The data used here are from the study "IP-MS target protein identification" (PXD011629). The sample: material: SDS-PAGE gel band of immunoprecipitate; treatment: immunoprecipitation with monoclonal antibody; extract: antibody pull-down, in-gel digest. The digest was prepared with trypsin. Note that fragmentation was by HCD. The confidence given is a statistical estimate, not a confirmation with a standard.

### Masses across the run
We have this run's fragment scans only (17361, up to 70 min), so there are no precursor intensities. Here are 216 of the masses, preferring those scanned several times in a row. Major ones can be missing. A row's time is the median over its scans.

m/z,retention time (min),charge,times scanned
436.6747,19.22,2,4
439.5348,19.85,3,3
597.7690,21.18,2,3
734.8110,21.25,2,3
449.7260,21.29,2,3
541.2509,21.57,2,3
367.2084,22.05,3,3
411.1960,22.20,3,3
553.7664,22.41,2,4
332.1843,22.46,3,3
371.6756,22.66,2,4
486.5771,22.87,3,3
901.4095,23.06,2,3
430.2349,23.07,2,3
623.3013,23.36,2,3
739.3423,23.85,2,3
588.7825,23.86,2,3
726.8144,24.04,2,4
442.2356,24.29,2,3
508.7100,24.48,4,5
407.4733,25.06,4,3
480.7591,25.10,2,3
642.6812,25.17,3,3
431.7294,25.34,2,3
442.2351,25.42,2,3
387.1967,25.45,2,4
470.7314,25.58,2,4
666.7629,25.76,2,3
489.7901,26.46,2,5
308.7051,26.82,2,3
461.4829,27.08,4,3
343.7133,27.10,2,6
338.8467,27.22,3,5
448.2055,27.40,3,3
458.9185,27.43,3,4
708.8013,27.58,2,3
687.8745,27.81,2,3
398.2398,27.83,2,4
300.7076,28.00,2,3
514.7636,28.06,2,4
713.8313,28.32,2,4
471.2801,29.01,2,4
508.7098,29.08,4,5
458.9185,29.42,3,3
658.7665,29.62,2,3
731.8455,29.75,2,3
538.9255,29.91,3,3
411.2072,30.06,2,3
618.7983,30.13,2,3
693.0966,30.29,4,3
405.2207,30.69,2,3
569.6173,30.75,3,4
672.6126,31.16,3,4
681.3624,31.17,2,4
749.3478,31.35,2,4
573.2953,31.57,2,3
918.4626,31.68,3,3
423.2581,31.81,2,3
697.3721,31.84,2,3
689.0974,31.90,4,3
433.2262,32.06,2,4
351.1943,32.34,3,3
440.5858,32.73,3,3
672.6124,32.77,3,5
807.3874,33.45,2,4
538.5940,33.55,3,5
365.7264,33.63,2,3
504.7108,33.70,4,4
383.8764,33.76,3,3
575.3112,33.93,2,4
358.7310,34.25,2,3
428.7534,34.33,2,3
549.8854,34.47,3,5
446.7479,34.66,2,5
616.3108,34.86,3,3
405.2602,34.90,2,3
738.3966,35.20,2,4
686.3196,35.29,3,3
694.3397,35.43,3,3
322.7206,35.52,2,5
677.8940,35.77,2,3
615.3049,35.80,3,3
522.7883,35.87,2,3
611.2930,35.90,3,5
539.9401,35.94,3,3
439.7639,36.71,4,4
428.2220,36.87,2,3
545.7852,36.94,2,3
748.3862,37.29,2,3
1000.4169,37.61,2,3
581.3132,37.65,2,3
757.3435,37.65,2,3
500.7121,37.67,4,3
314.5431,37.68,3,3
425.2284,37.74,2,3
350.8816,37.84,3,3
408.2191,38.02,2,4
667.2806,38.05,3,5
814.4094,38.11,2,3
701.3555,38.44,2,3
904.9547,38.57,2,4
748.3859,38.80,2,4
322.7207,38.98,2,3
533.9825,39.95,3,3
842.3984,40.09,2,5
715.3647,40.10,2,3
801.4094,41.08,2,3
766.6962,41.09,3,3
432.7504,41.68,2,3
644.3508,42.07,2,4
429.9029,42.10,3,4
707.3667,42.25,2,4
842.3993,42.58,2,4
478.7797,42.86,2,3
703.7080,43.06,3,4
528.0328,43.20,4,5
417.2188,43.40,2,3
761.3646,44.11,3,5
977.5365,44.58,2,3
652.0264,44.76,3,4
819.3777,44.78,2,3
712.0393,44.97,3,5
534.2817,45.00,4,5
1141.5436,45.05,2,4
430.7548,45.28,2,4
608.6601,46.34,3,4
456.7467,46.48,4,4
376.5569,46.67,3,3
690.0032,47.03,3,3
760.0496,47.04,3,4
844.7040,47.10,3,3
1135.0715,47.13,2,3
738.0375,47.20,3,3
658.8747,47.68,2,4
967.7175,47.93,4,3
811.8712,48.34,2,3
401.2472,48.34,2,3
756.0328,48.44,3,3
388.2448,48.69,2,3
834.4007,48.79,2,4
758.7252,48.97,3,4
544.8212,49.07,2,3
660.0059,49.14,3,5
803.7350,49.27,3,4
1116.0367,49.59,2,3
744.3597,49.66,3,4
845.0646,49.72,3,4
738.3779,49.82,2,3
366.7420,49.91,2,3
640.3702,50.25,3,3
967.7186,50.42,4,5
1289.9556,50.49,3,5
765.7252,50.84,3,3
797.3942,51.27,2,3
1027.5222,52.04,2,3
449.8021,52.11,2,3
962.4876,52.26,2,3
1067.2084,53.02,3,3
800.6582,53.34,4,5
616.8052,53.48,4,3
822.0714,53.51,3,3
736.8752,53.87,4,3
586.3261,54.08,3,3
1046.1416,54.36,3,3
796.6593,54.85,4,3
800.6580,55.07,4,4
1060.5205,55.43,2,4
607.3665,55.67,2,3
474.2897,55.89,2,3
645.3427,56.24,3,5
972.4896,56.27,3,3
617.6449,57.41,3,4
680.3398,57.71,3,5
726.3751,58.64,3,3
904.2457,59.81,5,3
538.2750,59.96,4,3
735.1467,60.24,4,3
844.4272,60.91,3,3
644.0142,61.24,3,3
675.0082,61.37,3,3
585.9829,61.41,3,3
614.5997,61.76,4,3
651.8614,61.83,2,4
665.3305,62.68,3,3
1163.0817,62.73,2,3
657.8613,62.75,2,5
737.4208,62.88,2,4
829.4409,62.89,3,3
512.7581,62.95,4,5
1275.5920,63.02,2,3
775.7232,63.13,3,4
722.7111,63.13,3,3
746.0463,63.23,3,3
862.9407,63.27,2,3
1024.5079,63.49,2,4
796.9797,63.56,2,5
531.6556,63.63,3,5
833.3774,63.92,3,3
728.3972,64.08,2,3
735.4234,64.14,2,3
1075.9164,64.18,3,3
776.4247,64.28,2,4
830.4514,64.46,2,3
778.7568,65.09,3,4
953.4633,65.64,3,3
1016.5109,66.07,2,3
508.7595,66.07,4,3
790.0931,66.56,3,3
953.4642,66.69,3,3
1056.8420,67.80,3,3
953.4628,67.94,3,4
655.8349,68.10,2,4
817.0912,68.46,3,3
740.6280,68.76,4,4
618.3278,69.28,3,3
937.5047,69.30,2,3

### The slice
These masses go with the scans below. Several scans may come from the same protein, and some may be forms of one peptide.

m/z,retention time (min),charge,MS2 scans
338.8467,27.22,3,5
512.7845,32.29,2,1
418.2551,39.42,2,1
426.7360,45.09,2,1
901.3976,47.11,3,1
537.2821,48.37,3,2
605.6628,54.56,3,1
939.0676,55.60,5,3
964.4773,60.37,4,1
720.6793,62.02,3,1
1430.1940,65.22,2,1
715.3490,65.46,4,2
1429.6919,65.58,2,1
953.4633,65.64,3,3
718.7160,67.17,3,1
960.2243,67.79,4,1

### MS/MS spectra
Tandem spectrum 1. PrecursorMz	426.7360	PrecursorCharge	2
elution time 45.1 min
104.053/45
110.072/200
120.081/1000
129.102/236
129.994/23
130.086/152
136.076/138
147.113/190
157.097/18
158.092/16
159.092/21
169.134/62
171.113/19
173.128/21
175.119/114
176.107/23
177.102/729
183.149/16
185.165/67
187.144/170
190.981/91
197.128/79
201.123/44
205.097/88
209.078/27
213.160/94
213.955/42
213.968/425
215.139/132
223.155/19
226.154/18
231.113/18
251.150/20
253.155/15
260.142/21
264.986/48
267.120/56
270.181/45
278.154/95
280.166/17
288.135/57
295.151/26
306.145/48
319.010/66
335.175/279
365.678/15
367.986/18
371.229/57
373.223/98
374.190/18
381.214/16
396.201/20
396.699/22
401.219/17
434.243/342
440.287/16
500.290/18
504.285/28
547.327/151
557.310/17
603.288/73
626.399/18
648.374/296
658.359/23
Proposed sequence: GFTLVGMK
ID confidence: 99%
Protein: Nucleoside diphosphate kinase, mitochondrial (NME4, O00746, Homo sapiens)
Peak assignments: 104.053 imm. M, 120.081 imm. F, 129.102 y_1-H2O, 130.086 y_1-NH3, 147.113 y_1, 157.097 internal VG, 177.102 a_2, 185.165 internal LV-CO, 187.144 internal TL-CO, 197.128 internal TL-H2O, 205.097 b_2, 213.160 internal LV, 215.139 internal TL, 260.142 y_2-H2O, 270.181 internal LVG, 278.154 y_2, 288.135 b_3-H2O, 306.145 b_3, 335.175 y_3, 371.229 internal TLVG, 401.219 b_4-H2O, 434.243 y_4, 500.290 b_5-H2O, 547.327 y_5, 557.310 b_6-H2O, 648.374 y_6

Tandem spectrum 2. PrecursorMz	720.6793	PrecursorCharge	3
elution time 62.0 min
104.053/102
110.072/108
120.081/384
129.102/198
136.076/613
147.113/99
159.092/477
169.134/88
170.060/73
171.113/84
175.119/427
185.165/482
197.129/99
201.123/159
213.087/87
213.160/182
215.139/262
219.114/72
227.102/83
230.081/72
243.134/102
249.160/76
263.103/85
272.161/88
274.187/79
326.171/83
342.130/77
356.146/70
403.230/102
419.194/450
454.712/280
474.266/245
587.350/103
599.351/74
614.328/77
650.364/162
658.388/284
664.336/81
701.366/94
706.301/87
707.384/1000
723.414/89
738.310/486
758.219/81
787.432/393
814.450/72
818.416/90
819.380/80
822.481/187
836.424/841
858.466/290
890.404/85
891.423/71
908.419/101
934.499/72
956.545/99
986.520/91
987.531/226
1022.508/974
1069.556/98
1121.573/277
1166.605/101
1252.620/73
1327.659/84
Proposed sequence: YM[Oxidation]SSGPVVAMVWEGYNVVR
ID confidence: 99%
Protein: Nucleoside diphosphate kinase, mitochondrial (NME4, O00746, Homo sapiens)
Peak assignments: 104.053 imm. M, 136.076 imm. Y, 159.092 imm. W, 169.134 internal PV-CO, 171.113 internal VA, 175.119 y_1, 197.129 internal PV, 274.187 y_2, 650.364 y_5, 707.384 y_6, 738.310 b_7, 818.416 y_7-H2O, 819.380 b_8-H2O, 836.424 y_7, 890.404 b_9-H2O, 908.419 b_9, 1022.508 y_8, 1121.573 y_9, 1252.620 y_10

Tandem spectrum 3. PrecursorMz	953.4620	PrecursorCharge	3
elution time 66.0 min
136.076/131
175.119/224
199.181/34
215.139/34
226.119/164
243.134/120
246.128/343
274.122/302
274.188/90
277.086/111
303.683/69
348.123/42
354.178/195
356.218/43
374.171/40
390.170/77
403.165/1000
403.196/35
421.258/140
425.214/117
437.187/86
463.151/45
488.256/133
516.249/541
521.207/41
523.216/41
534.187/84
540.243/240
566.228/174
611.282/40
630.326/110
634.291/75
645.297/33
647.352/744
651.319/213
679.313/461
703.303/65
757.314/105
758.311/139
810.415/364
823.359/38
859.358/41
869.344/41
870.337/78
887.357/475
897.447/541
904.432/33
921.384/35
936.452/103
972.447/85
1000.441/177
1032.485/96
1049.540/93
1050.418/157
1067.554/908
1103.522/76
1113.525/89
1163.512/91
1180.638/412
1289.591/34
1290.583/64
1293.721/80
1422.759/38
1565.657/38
Proposed sequence: C[Carbamidomethyl]LEIYPQQADAM[Oxidation]ELLLGSYPEFVR
ID confidence: 99%
Protein: Ribosomal oxygenase 1 (RIOX1, Q9H6W3, Homo sapiens)
Peak assignments: 136.076 imm. Y, 175.119 y_1, 215.139 internal LE-CO, 226.119 internal PQ, 243.134 internal LE, 246.128 a_2, 274.122 b_2, 274.188 y_2, 277.086 internal M[Oxidation]E, 348.123 internal AM[Oxidation]E, 354.178 internal PQQ, 356.218 internal LEI, 374.171 internal PEF, 390.170 internal M[Oxidation]EL, 403.165 b_3, 421.258 y_3, 425.214 internal PQQA, 463.151 internal DAM[Oxidation]E, 488.256 a_4, 516.249 b_4, 540.243 internal PQQAD, 611.282 internal PQQADA, 630.326 y_5-NH3, 647.352 y_5, 651.319 a_5, 679.313 b_5, 810.415 y_6, 897.447 y_7, 904.432 b_7, 936.452 y_8-H2O, 1032.485 b_8, 1049.540 y_9-H2O, 1067.554 y_9, 1103.522 b_9, 1180.638 y_10, 1289.591 b_11, 1293.721 y_11, 1422.759 y_12, 1565.657 b_13

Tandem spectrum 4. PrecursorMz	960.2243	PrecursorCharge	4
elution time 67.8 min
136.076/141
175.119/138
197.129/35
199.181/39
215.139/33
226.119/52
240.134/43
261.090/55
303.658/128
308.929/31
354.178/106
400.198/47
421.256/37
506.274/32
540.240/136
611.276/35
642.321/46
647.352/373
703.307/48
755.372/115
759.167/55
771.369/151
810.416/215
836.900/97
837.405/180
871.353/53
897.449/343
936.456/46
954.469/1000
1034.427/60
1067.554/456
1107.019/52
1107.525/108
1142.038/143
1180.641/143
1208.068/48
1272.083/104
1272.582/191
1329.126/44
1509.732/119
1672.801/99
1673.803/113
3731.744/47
Against scan 3, this peptide measures about 979.50 Da heavier. The peaks in common include scan 3's y_1, y_3, y_5, y_6, y_7, y_9 and y_10.
Proposed sequence: VYHLEEPKC[Carbamidomethyl]LEIYPQQADAMELLLGSYPEFVR
ID confidence: 90%
Protein: Ribosomal oxygenase 1 (RIOX1, Q9H6W3, Homo sapiens)
Peak assignments: 136.076 imm. Y, 175.119 y_1, 226.119 internal PQ, 261.090 internal ME, 354.178 internal PQQ, 400.198 b_3, 421.256 y_3, 540.240 internal PQQAD, 611.276 internal PQQADA, 642.321 b_5, 647.352 y_5, 771.369 b_6, 810.416 y_6, 897.449 y_7, 936.456 y_8-H2O, 954.469 y_8, 1067.554 y_9, 1107.525 b_18++, 1180.641 y_10

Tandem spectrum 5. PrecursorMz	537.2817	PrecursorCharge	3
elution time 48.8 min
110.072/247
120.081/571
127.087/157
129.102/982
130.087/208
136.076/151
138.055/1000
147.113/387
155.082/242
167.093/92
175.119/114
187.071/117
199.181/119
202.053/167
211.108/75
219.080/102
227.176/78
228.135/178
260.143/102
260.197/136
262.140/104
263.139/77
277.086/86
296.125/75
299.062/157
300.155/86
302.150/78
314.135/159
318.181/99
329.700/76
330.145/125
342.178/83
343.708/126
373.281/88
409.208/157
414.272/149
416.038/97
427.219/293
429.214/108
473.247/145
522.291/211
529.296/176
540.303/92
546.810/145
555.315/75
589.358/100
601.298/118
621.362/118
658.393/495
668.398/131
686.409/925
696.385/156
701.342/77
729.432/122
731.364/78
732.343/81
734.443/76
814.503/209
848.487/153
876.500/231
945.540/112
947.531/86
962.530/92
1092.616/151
Proposed sequence: AM[Oxidation]EGIFMKPSELLK
ID confidence: 99%
Protein: Stromal cell-derived factor 2 (SDF2, Q99470, Homo sapiens)
Peak assignments: 120.081 imm. F, 129.102 y_1-H2O, 130.087 y_1-NH3, 147.113 y_1, 155.082 b_2-CH4SO, 219.080 b_2, 260.197 y_2, 296.125 internal PSE-H2O, 300.155 internal EGI, 314.135 internal PSE, 318.181 internal GIF, 343.708 y_6++, 373.281 y_3, 427.219 internal PSEL, 540.303 internal PSELL, 546.810 y_9++, 589.358 y_5, 601.298 b_6-CH4SO, 668.398 y_6-H2O, 686.409 y_6, 696.385 y_12++, 732.343 b_7-CH4SO, 814.503 y_7, 945.540 y_8, 1092.616 y_9

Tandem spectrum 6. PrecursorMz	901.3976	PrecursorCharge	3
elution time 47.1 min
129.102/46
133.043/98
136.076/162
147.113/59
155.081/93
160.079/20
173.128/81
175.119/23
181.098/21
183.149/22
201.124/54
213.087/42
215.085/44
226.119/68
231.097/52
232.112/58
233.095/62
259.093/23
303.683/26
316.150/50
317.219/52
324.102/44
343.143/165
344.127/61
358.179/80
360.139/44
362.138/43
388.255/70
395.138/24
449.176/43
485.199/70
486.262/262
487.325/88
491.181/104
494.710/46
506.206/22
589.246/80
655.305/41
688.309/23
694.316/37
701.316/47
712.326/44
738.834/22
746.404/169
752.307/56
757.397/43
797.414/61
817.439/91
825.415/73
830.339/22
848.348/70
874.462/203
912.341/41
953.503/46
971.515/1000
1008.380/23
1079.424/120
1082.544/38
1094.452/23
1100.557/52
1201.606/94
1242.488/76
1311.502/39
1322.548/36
Proposed sequence: MTEEPLM[Oxidation]C[Carbamidomethyl]AYC[Carbamidomethyl]VTEPGAGSDVAGIK
ID confidence: 99%
Protein: Medium-chain specific acyl-CoA dehydrogenase, mitochondrial (ACADM, P11310, Homo sapiens)
Peak assignments: 129.102 y_1-H2O, 133.043 imm. C(cam), 136.076 imm. Y, 147.113 y_1, 155.081 internal PG, 173.128 internal VT-CO, 201.124 internal VT, 213.087 internal TE-H2O, 215.085 b_2-H2O, 226.119 internal PGA, 231.097 internal TE, 233.095 b_2, 259.093 internal EE, 317.219 y_3, 324.102 internal YC[Carbamidomethyl], 344.127 b_3-H2O, 358.179 internal PLM[Oxidation], 360.139 internal TEE, 362.138 b_3, 388.255 y_4, 395.138 internal C[Carbamidomethyl]AY, 485.199 internal PGAGSD, 486.262 y_11++, 487.325 y_5, 491.181 b_4, 589.246 internal PLM[Oxidation]C[Carbamidomethyl]A, 701.316 b_6, 746.404 y_8, 752.307 internal PLM[Oxidation]C[Carbamidomethyl]AY, 817.439 y_9, 830.339 b_7-H2O, 848.348 b_7, 874.462 y_10, 953.503 y_11-H2O, 971.515 y_11, 1008.380 b_8, 1079.424 b_9, 1082.544 y_12-H2O, 1100.557 y_12, 1201.606 y_13, 1242.488 b_10

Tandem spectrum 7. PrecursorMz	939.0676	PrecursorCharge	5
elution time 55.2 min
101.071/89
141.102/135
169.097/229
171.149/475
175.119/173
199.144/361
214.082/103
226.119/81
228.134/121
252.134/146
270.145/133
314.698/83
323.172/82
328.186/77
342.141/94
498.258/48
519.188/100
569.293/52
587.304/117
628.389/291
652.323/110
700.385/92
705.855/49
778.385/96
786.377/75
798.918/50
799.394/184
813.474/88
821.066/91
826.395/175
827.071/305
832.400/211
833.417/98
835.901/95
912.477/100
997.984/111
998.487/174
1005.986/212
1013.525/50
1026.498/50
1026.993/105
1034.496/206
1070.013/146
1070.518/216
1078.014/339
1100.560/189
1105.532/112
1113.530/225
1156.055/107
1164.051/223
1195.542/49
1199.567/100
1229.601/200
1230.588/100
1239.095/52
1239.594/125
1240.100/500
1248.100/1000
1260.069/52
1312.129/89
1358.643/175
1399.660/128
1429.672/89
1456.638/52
Proposed sequence: none found
A peptide near this m/z would explain some peaks: M[Oxidation]EGNAEESTLFC[Carbamidomethyl]FAVR, 2+, precursor 938.91. Ions: 175.119 y_1, 519.188 b_5, 652.323 y_5, 799.394 y_6, 912.477 y_7, 1013.525 y_8, 1100.560 y_9, 1229.601 y_10, 1358.643 y_11, 1429.672 y_12

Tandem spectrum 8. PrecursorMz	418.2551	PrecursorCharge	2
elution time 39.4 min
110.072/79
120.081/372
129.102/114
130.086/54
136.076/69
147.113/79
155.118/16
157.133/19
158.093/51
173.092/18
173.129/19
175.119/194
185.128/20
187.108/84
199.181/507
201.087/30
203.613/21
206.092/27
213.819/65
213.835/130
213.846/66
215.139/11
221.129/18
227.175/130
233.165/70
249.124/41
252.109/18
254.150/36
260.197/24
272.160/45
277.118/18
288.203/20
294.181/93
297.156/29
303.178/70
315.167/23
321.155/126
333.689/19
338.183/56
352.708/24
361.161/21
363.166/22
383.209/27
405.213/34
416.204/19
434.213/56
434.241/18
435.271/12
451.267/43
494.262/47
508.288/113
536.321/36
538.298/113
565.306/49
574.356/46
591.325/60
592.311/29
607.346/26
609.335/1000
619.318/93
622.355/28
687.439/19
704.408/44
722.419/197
Proposed sequence: none found

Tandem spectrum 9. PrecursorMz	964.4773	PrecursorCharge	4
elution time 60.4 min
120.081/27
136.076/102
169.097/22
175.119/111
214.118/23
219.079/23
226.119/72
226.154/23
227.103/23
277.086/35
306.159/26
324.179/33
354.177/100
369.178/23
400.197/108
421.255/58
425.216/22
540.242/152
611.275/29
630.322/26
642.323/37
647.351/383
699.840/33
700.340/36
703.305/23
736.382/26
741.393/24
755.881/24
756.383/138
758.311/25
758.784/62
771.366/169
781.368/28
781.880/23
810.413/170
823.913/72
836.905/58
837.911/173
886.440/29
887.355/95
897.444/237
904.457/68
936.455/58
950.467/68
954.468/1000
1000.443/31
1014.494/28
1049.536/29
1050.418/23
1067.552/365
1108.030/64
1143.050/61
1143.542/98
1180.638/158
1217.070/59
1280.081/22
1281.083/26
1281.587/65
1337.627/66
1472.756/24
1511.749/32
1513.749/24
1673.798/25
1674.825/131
Proposed sequence: VYHLEEPKC[Carbamidomethyl]LEIYPQQADAM[Oxidation]ELLLGSYPEFVR isolated at M+1
ID confidence: 99%
Protein: Ribosomal oxygenase 1 (RIOX1, Q9H6W3, Homo sapiens)
Peak assignments: 120.081 imm. F, 136.076 imm. Y, 175.119 y_1, 219.079 internal AM[Oxidation], 226.119 internal PQ, 226.154 internal PK, 227.103 internal EP, 277.086 internal M[Oxidation]E, 324.179 y_5++, 354.177 internal PQQ, 400.197 b_3, 421.255 y_3, 425.216 internal PQQA, 540.242 internal PQQAD, 611.275 internal PQQADA, 630.322 y_5-NH3, 642.323 b_5, 647.351 y_5, 699.840 b_11++, 700.340 b_17+++, 741.393 internal PKC[Carbamidomethyl]LEI, 756.383 b_12++, 771.366 b_6, 810.413 y_6, 837.911 b_13++, 886.440 b_14++, 897.444 y_7, 936.455 y_8-H2O, 950.467 b_15++, 954.468 y_8, 1014.494 b_16++, 1049.536 y_9-H2O, 1067.552 y_9, 1143.050 b_19++, 1143.542 b_19++ 13C, 1180.638 y_10, 1281.083 b_21++, 1281.587 b_21++ 13C, 1337.627 b_22++, 1511.749 b_12, 1513.749 b_26-H2O++, 1674.825 b_13

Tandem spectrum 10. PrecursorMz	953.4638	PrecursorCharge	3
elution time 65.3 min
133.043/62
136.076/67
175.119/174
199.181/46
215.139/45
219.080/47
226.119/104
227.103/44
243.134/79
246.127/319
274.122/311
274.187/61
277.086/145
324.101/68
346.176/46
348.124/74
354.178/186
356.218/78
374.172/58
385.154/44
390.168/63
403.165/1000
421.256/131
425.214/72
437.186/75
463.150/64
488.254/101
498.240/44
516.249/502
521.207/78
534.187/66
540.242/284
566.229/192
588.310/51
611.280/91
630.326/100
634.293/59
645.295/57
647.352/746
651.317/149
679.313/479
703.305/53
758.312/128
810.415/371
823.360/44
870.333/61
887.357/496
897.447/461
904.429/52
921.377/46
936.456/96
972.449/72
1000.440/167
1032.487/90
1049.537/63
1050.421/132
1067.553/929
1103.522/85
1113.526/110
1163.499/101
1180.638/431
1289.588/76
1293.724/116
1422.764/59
Same precursor as scan 3. Shared peaks include scan 3's y_3, y_5, y_6, y_7, y_9, y_10, y_11 and y_12.
Proposed sequence: C[Carbamidomethyl]LEIYPQQADAM[Oxidation]ELLLGSYPEFVR
ID confidence: 99%
Protein: Ribosomal oxygenase 1 (RIOX1, Q9H6W3, Homo sapiens)
Peak assignments: 133.043 a_1, 136.076 imm. Y, 175.119 y_1, 215.139 internal LE-CO, 219.080 internal AM[Oxidation], 226.119 internal PQ, 227.103 internal PE, 243.134 internal LE, 246.127 a_2, 274.122 b_2, 274.187 y_2, 277.086 internal M[Oxidation]E, 348.124 internal AM[Oxidation]E, 354.178 internal PQQ, 356.218 internal LEI, 374.172 internal PEF, 385.154 b_3-H2O, 390.168 internal M[Oxidation]EL, 403.165 b_3, 421.256 y_3, 425.214 internal PQQA, 463.150 internal DAM[Oxidation]E, 488.254 a_4, 498.240 b_4-H2O, 516.249 b_4, 540.242 internal PQQAD, 611.280 internal PQQADA, 630.326 y_5-NH3, 647.352 y_5, 651.317 a_5, 679.313 b_5, 810.415 y_6, 897.447 y_7, 904.429 b_7, 936.456 y_8-H2O, 1032.487 b_8, 1049.537 y_9-H2O, 1067.553 y_9, 1103.522 b_9, 1180.638 y_10, 1289.588 b_11, 1293.724 y_11, 1422.764 y_12

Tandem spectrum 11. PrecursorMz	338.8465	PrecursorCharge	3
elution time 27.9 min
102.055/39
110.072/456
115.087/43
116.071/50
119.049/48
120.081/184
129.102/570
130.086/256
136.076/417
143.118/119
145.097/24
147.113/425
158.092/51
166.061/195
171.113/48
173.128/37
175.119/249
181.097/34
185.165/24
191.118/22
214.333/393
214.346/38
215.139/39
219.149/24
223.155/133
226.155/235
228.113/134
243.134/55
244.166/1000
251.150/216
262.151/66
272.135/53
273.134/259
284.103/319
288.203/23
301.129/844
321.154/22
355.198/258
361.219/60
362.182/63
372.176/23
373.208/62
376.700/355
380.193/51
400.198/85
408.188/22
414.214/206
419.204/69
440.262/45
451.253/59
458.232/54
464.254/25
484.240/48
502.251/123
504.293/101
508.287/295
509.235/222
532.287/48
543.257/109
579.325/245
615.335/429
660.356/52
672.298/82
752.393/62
Proposed sequence: VYHLEEPK
ID confidence: 99%
Protein: Ribosomal oxygenase 1 (RIOX1, Q9H6W3, Homo sapiens)
Peak assignments: 102.055 imm. E, 110.072 imm. H, 129.102 y_1-H2O, 130.086 y_1-NH3, 136.076 imm. Y, 147.113 y_1, 226.155 y_2-H2O, 244.166 y_2, 355.198 y_3-H2O, 362.182 internal HLE-H2O, 372.176 internal LEE, 373.208 y_3, 376.700 y_6++, 380.193 internal HLE, 400.198 b_3, 414.214 internal YHL, 458.232 y_7++, 484.240 y_4-H2O, 502.251 y_4, 509.235 internal HLEE, 543.257 internal YHLE, 615.335 y_5, 752.393 y_6

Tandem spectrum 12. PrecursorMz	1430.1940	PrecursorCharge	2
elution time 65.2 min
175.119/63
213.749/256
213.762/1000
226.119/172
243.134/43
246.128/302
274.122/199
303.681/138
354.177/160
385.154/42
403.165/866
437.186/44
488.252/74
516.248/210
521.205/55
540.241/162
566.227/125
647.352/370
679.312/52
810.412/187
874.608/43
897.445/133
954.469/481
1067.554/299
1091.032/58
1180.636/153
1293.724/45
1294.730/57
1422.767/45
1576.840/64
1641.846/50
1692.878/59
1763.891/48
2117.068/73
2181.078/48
Proposed sequence: C[Carbamidomethyl]LEIYPQQADAM[Oxidation]ELLLGSYPEFVR isolated at M+1
ID confidence: 90%
Protein: Ribosomal oxygenase 1 (RIOX1, Q9H6W3, Homo sapiens)
Peak assignments: 175.119 y_1, 226.119 internal PQ, 243.134 internal LE, 246.128 a_2, 274.122 b_2, 354.177 internal PQQ, 385.154 b_3-H2O, 403.165 b_3, 488.252 a_4, 516.248 b_4, 540.241 internal PQQAD, 647.352 y_5, 679.312 b_5, 810.412 y_6, 897.445 y_7, 954.469 y_8, 1067.554 y_9, 1180.636 y_10, 1293.724 y_11, 1294.730 y_11 13C, 1422.767 y_12, 1576.840 y_14-CH4SO

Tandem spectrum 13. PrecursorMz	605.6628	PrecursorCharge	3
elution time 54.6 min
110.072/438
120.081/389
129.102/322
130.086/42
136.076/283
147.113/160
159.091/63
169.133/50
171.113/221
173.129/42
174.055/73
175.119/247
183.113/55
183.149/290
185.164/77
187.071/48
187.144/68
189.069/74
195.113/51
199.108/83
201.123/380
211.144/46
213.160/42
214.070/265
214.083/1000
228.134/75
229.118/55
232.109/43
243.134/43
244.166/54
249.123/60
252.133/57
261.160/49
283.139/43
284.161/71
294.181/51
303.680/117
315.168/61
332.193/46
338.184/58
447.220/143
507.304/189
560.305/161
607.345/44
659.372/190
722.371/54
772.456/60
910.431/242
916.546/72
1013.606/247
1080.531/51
Proposed sequence: LSTVVDADEIIVLDQGK
ID confidence: 90%
Protein: Iron-sulfur clusters transporter ABCB7, mitochondrial (ABCB7, O75027, Homo sapiens)
Peak assignments: 129.102 y_1-H2O, 130.086 y_1-NH3, 147.113 y_1, 173.129 a_2, 183.113 b_2-H2O, 201.123 b_2, 284.161 b_3-H2O, 315.168 y_3-NH3, 332.193 y_3, 447.220 y_4, 560.305 y_5, 659.372 y_6, 772.456 y_7

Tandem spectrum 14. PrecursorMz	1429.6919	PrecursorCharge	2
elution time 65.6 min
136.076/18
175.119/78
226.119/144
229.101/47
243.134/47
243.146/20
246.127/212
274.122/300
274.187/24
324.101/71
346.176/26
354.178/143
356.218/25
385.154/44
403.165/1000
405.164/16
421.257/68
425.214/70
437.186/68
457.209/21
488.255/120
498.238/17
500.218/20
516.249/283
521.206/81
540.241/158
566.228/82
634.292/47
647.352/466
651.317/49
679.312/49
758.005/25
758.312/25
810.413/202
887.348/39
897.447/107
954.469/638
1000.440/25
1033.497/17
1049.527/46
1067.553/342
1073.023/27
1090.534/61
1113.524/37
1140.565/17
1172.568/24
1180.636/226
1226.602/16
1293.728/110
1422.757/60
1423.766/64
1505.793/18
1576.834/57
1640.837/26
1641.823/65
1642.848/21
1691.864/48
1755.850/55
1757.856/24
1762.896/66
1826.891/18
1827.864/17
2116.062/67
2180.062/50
Same neutral mass as scan 10, in a different charge state and at about the same time. The peaks in common include that scan's y_3, y_5, y_6, y_7, y_9, y_10, y_11 and y_12.
Proposed sequence: C[Carbamidomethyl]LEIYPQQADAM[Oxidation]ELLLGSYPEFVR
ID confidence: 99%
Protein: Ribosomal oxygenase 1 (RIOX1, Q9H6W3, Homo sapiens)
Peak assignments: 136.076 imm. Y, 175.119 y_1, 226.119 internal PQ, 243.134 internal LE, 246.127 a_2, 274.122 b_2, 274.187 y_2, 354.178 internal PQQ, 356.218 internal LEI, 385.154 b_3-H2O, 403.165 b_3, 421.257 y_3, 425.214 internal PQQA, 488.255 a_4, 498.238 b_4-H2O, 516.249 b_4, 540.241 internal PQQAD, 647.352 y_5, 651.317 a_5, 679.312 b_5, 810.413 y_6, 897.447 y_7, 954.469 y_8, 1033.497 y_18-NH3++, 1067.553 y_9, 1090.534 y_19++, 1180.636 y_10, 1293.728 y_11, 1422.757 y_12, 1423.766 y_12 13C, 1505.793 y_13-CH4SO, 1576.834 y_14-CH4SO, 1640.837 y_14, 1691.864 y_15-CH4SO, 1755.850 y_15, 1762.896 y_16-CH4SO, 1826.891 y_16, 2116.062 y_19-CH4SO, 2180.062 y_19

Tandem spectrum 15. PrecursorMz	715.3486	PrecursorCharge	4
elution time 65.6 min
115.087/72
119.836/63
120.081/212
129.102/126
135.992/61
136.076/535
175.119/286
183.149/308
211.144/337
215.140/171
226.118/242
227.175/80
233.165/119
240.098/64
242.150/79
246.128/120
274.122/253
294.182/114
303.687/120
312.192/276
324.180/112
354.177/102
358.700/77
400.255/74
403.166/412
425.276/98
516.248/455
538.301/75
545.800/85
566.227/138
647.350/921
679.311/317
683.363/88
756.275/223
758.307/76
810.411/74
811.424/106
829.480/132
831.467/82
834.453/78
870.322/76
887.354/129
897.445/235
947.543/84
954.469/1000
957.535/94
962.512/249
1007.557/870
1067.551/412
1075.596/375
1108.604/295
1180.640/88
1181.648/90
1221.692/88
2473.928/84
The same neutral mass as scan 3, at another charge and at about the same time. The peaks in common include scan 3's b_4, b_5, y_1, y_5, y_6, y_7, y_9 and y_10.
Proposed sequence: C[Carbamidomethyl]LEIYPQQADAM[Oxidation]ELLLGSYPEFVR
ID confidence: 90%
Protein: Ribosomal oxygenase 1 (RIOX1, Q9H6W3, Homo sapiens)
Peak assignments: 120.081 imm. F, 136.076 imm. Y, 175.119 y_1, 226.118 internal PQ, 227.175 internal LL, 246.128 a_2, 274.122 b_2, 324.180 y_5++, 354.177 internal PQQ, 403.166 b_3, 516.248 b_4, 647.350 y_5, 679.311 b_5, 810.411 y_6, 897.445 y_7, 954.469 y_8, 1067.551 y_9, 1180.640 y_10, 1181.648 y_10 13C

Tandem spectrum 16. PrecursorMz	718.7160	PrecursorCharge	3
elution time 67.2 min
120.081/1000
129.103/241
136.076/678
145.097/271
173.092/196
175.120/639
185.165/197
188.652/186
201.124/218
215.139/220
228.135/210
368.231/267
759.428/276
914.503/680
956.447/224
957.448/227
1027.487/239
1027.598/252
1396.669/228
Proposed sequence: no confident match

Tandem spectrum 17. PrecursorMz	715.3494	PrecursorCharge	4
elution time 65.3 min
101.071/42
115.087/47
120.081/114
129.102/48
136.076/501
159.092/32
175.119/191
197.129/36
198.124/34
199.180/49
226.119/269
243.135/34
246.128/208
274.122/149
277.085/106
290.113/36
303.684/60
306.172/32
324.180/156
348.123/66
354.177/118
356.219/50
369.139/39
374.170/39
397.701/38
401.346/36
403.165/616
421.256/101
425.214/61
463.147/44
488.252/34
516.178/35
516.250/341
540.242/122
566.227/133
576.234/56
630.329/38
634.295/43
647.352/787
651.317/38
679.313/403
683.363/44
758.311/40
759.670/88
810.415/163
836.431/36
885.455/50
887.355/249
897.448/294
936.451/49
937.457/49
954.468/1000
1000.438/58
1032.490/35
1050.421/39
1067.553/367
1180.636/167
Same neutral mass as scan 14, in a different charge state and at about the same time. Shared peaks include that scan's y_1, y_3, y_5, y_6, y_7, y_8, y_9 and y_10.
Proposed sequence: C[Carbamidomethyl]LEIYPQQADAM[Oxidation]ELLLGSYPEFVR
ID confidence: 99%
Protein: Ribosomal oxygenase 1 (RIOX1, Q9H6W3, Homo sapiens)
Peak assignments: 101.071 imm. Q, 120.081 imm. F, 136.076 imm. Y, 175.119 y_1, 198.124 internal PQ-CO, 226.119 internal PQ, 243.135 internal LE, 246.128 a_2, 274.122 b_2, 277.085 internal M[Oxidation]E, 324.180 y_5++, 348.123 internal AM[Oxidation]E, 354.177 internal PQQ, 356.219 internal LEI, 374.170 internal PEF, 403.165 b_3, 421.256 y_3, 425.214 internal PQQA, 463.147 internal DAM[Oxidation]E, 488.252 a_4, 516.250 b_4, 540.242 internal PQQAD, 630.329 y_5-NH3, 647.352 y_5, 651.317 a_5, 679.313 b_5, 810.415 y_6, 897.448 y_7, 936.451 y_8-H2O, 937.457 y_8-H2O 13C, 954.468 y_8, 1032.490 b_8, 1067.553 y_9, 1180.636 y_10

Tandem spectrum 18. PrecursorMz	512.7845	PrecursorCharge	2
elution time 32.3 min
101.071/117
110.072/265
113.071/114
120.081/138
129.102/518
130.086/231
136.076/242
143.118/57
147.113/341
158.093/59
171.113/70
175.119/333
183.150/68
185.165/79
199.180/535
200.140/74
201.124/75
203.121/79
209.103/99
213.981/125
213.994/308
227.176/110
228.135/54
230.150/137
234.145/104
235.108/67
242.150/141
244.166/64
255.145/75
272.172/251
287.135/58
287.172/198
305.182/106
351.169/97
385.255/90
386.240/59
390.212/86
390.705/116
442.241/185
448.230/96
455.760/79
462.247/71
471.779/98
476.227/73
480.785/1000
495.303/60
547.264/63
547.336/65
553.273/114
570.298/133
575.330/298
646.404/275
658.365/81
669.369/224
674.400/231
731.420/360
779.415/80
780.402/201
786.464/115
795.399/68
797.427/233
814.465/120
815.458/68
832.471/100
Proposed sequence: RGFTLVGM[Oxidation]K
ID confidence: 99%
Protein: Nucleoside diphosphate kinase, mitochondrial (NME4, O00746, Homo sapiens)
Peak assignments: 120.081 imm. F, 129.102 y_1-H2O, 130.086 y_1-NH3, 147.113 y_1, 230.150 y_2-CH4SO, 287.172 y_3-CH4SO, 351.169 y_3, 386.240 y_4-CH4SO, 462.247 b_4, 480.785 prec-CH4SO++, 547.336 a_5, 575.330 b_5, 646.404 a_6, 674.400 b_6, 731.420 b_7

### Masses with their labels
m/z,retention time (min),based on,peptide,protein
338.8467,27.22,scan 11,VYHLEEPK,RIOX1
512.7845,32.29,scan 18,RGFTLVGM[Oxidation]K,NME4
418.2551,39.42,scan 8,unlabelled,-
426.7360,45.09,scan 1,GFTLVGMK,NME4
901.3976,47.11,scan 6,MTEEPLM[Oxidation]C[Carbamidomethyl]AYC[Carbamidomethyl]VTEPGAGSDVAGIK,ACADM
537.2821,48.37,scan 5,AM[Oxidation]EGIFMKPSELLK,SDF2
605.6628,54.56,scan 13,LSTVVDADEIIVLDQGK,ABCB7
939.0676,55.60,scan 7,unlabelled,-
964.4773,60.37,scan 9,VYHLEEPKC[Carbamidomethyl]LEIYPQQADAM[Oxidation]ELLLGSYPEFVR isolated at M+1,RIOX1
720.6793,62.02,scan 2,YM[Oxidation]SSGPVVAMVWEGYNVVR,NME4
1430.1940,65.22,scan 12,C[Carbamidomethyl]LEIYPQQADAM[Oxidation]ELLLGSYPEFVR isolated at M+1,RIOX1
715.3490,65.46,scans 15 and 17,C[Carbamidomethyl]LEIYPQQADAM[Oxidation]ELLLGSYPEFVR,RIOX1
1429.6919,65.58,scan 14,C[Carbamidomethyl]LEIYPQQADAM[Oxidation]ELLLGSYPEFVR,RIOX1
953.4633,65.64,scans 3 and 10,C[Carbamidomethyl]LEIYPQQADAM[Oxidation]ELLLGSYPEFVR,RIOX1
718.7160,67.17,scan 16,unlabelled,-
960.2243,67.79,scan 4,VYHLEEPKC[Carbamidomethyl]LEIYPQQADAMELLLGSYPEFVR,RIOX1

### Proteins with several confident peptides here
- Scans 1, 2 and 18: 3 peptides of Nucleoside diphosphate kinase, mitochondrial (NME4, O00746, Homo sapiens). These scans cover residues 64-72 and 100-118 of its 187 residues.
- Scans 3, 4, 9, 10, 11, 12, 14, 15 and 17: 3 peptides of Ribosomal oxygenase 1 (RIOX1, Q9H6W3, Homo sapiens). These scans cover residues 576-607 of its 641 residues.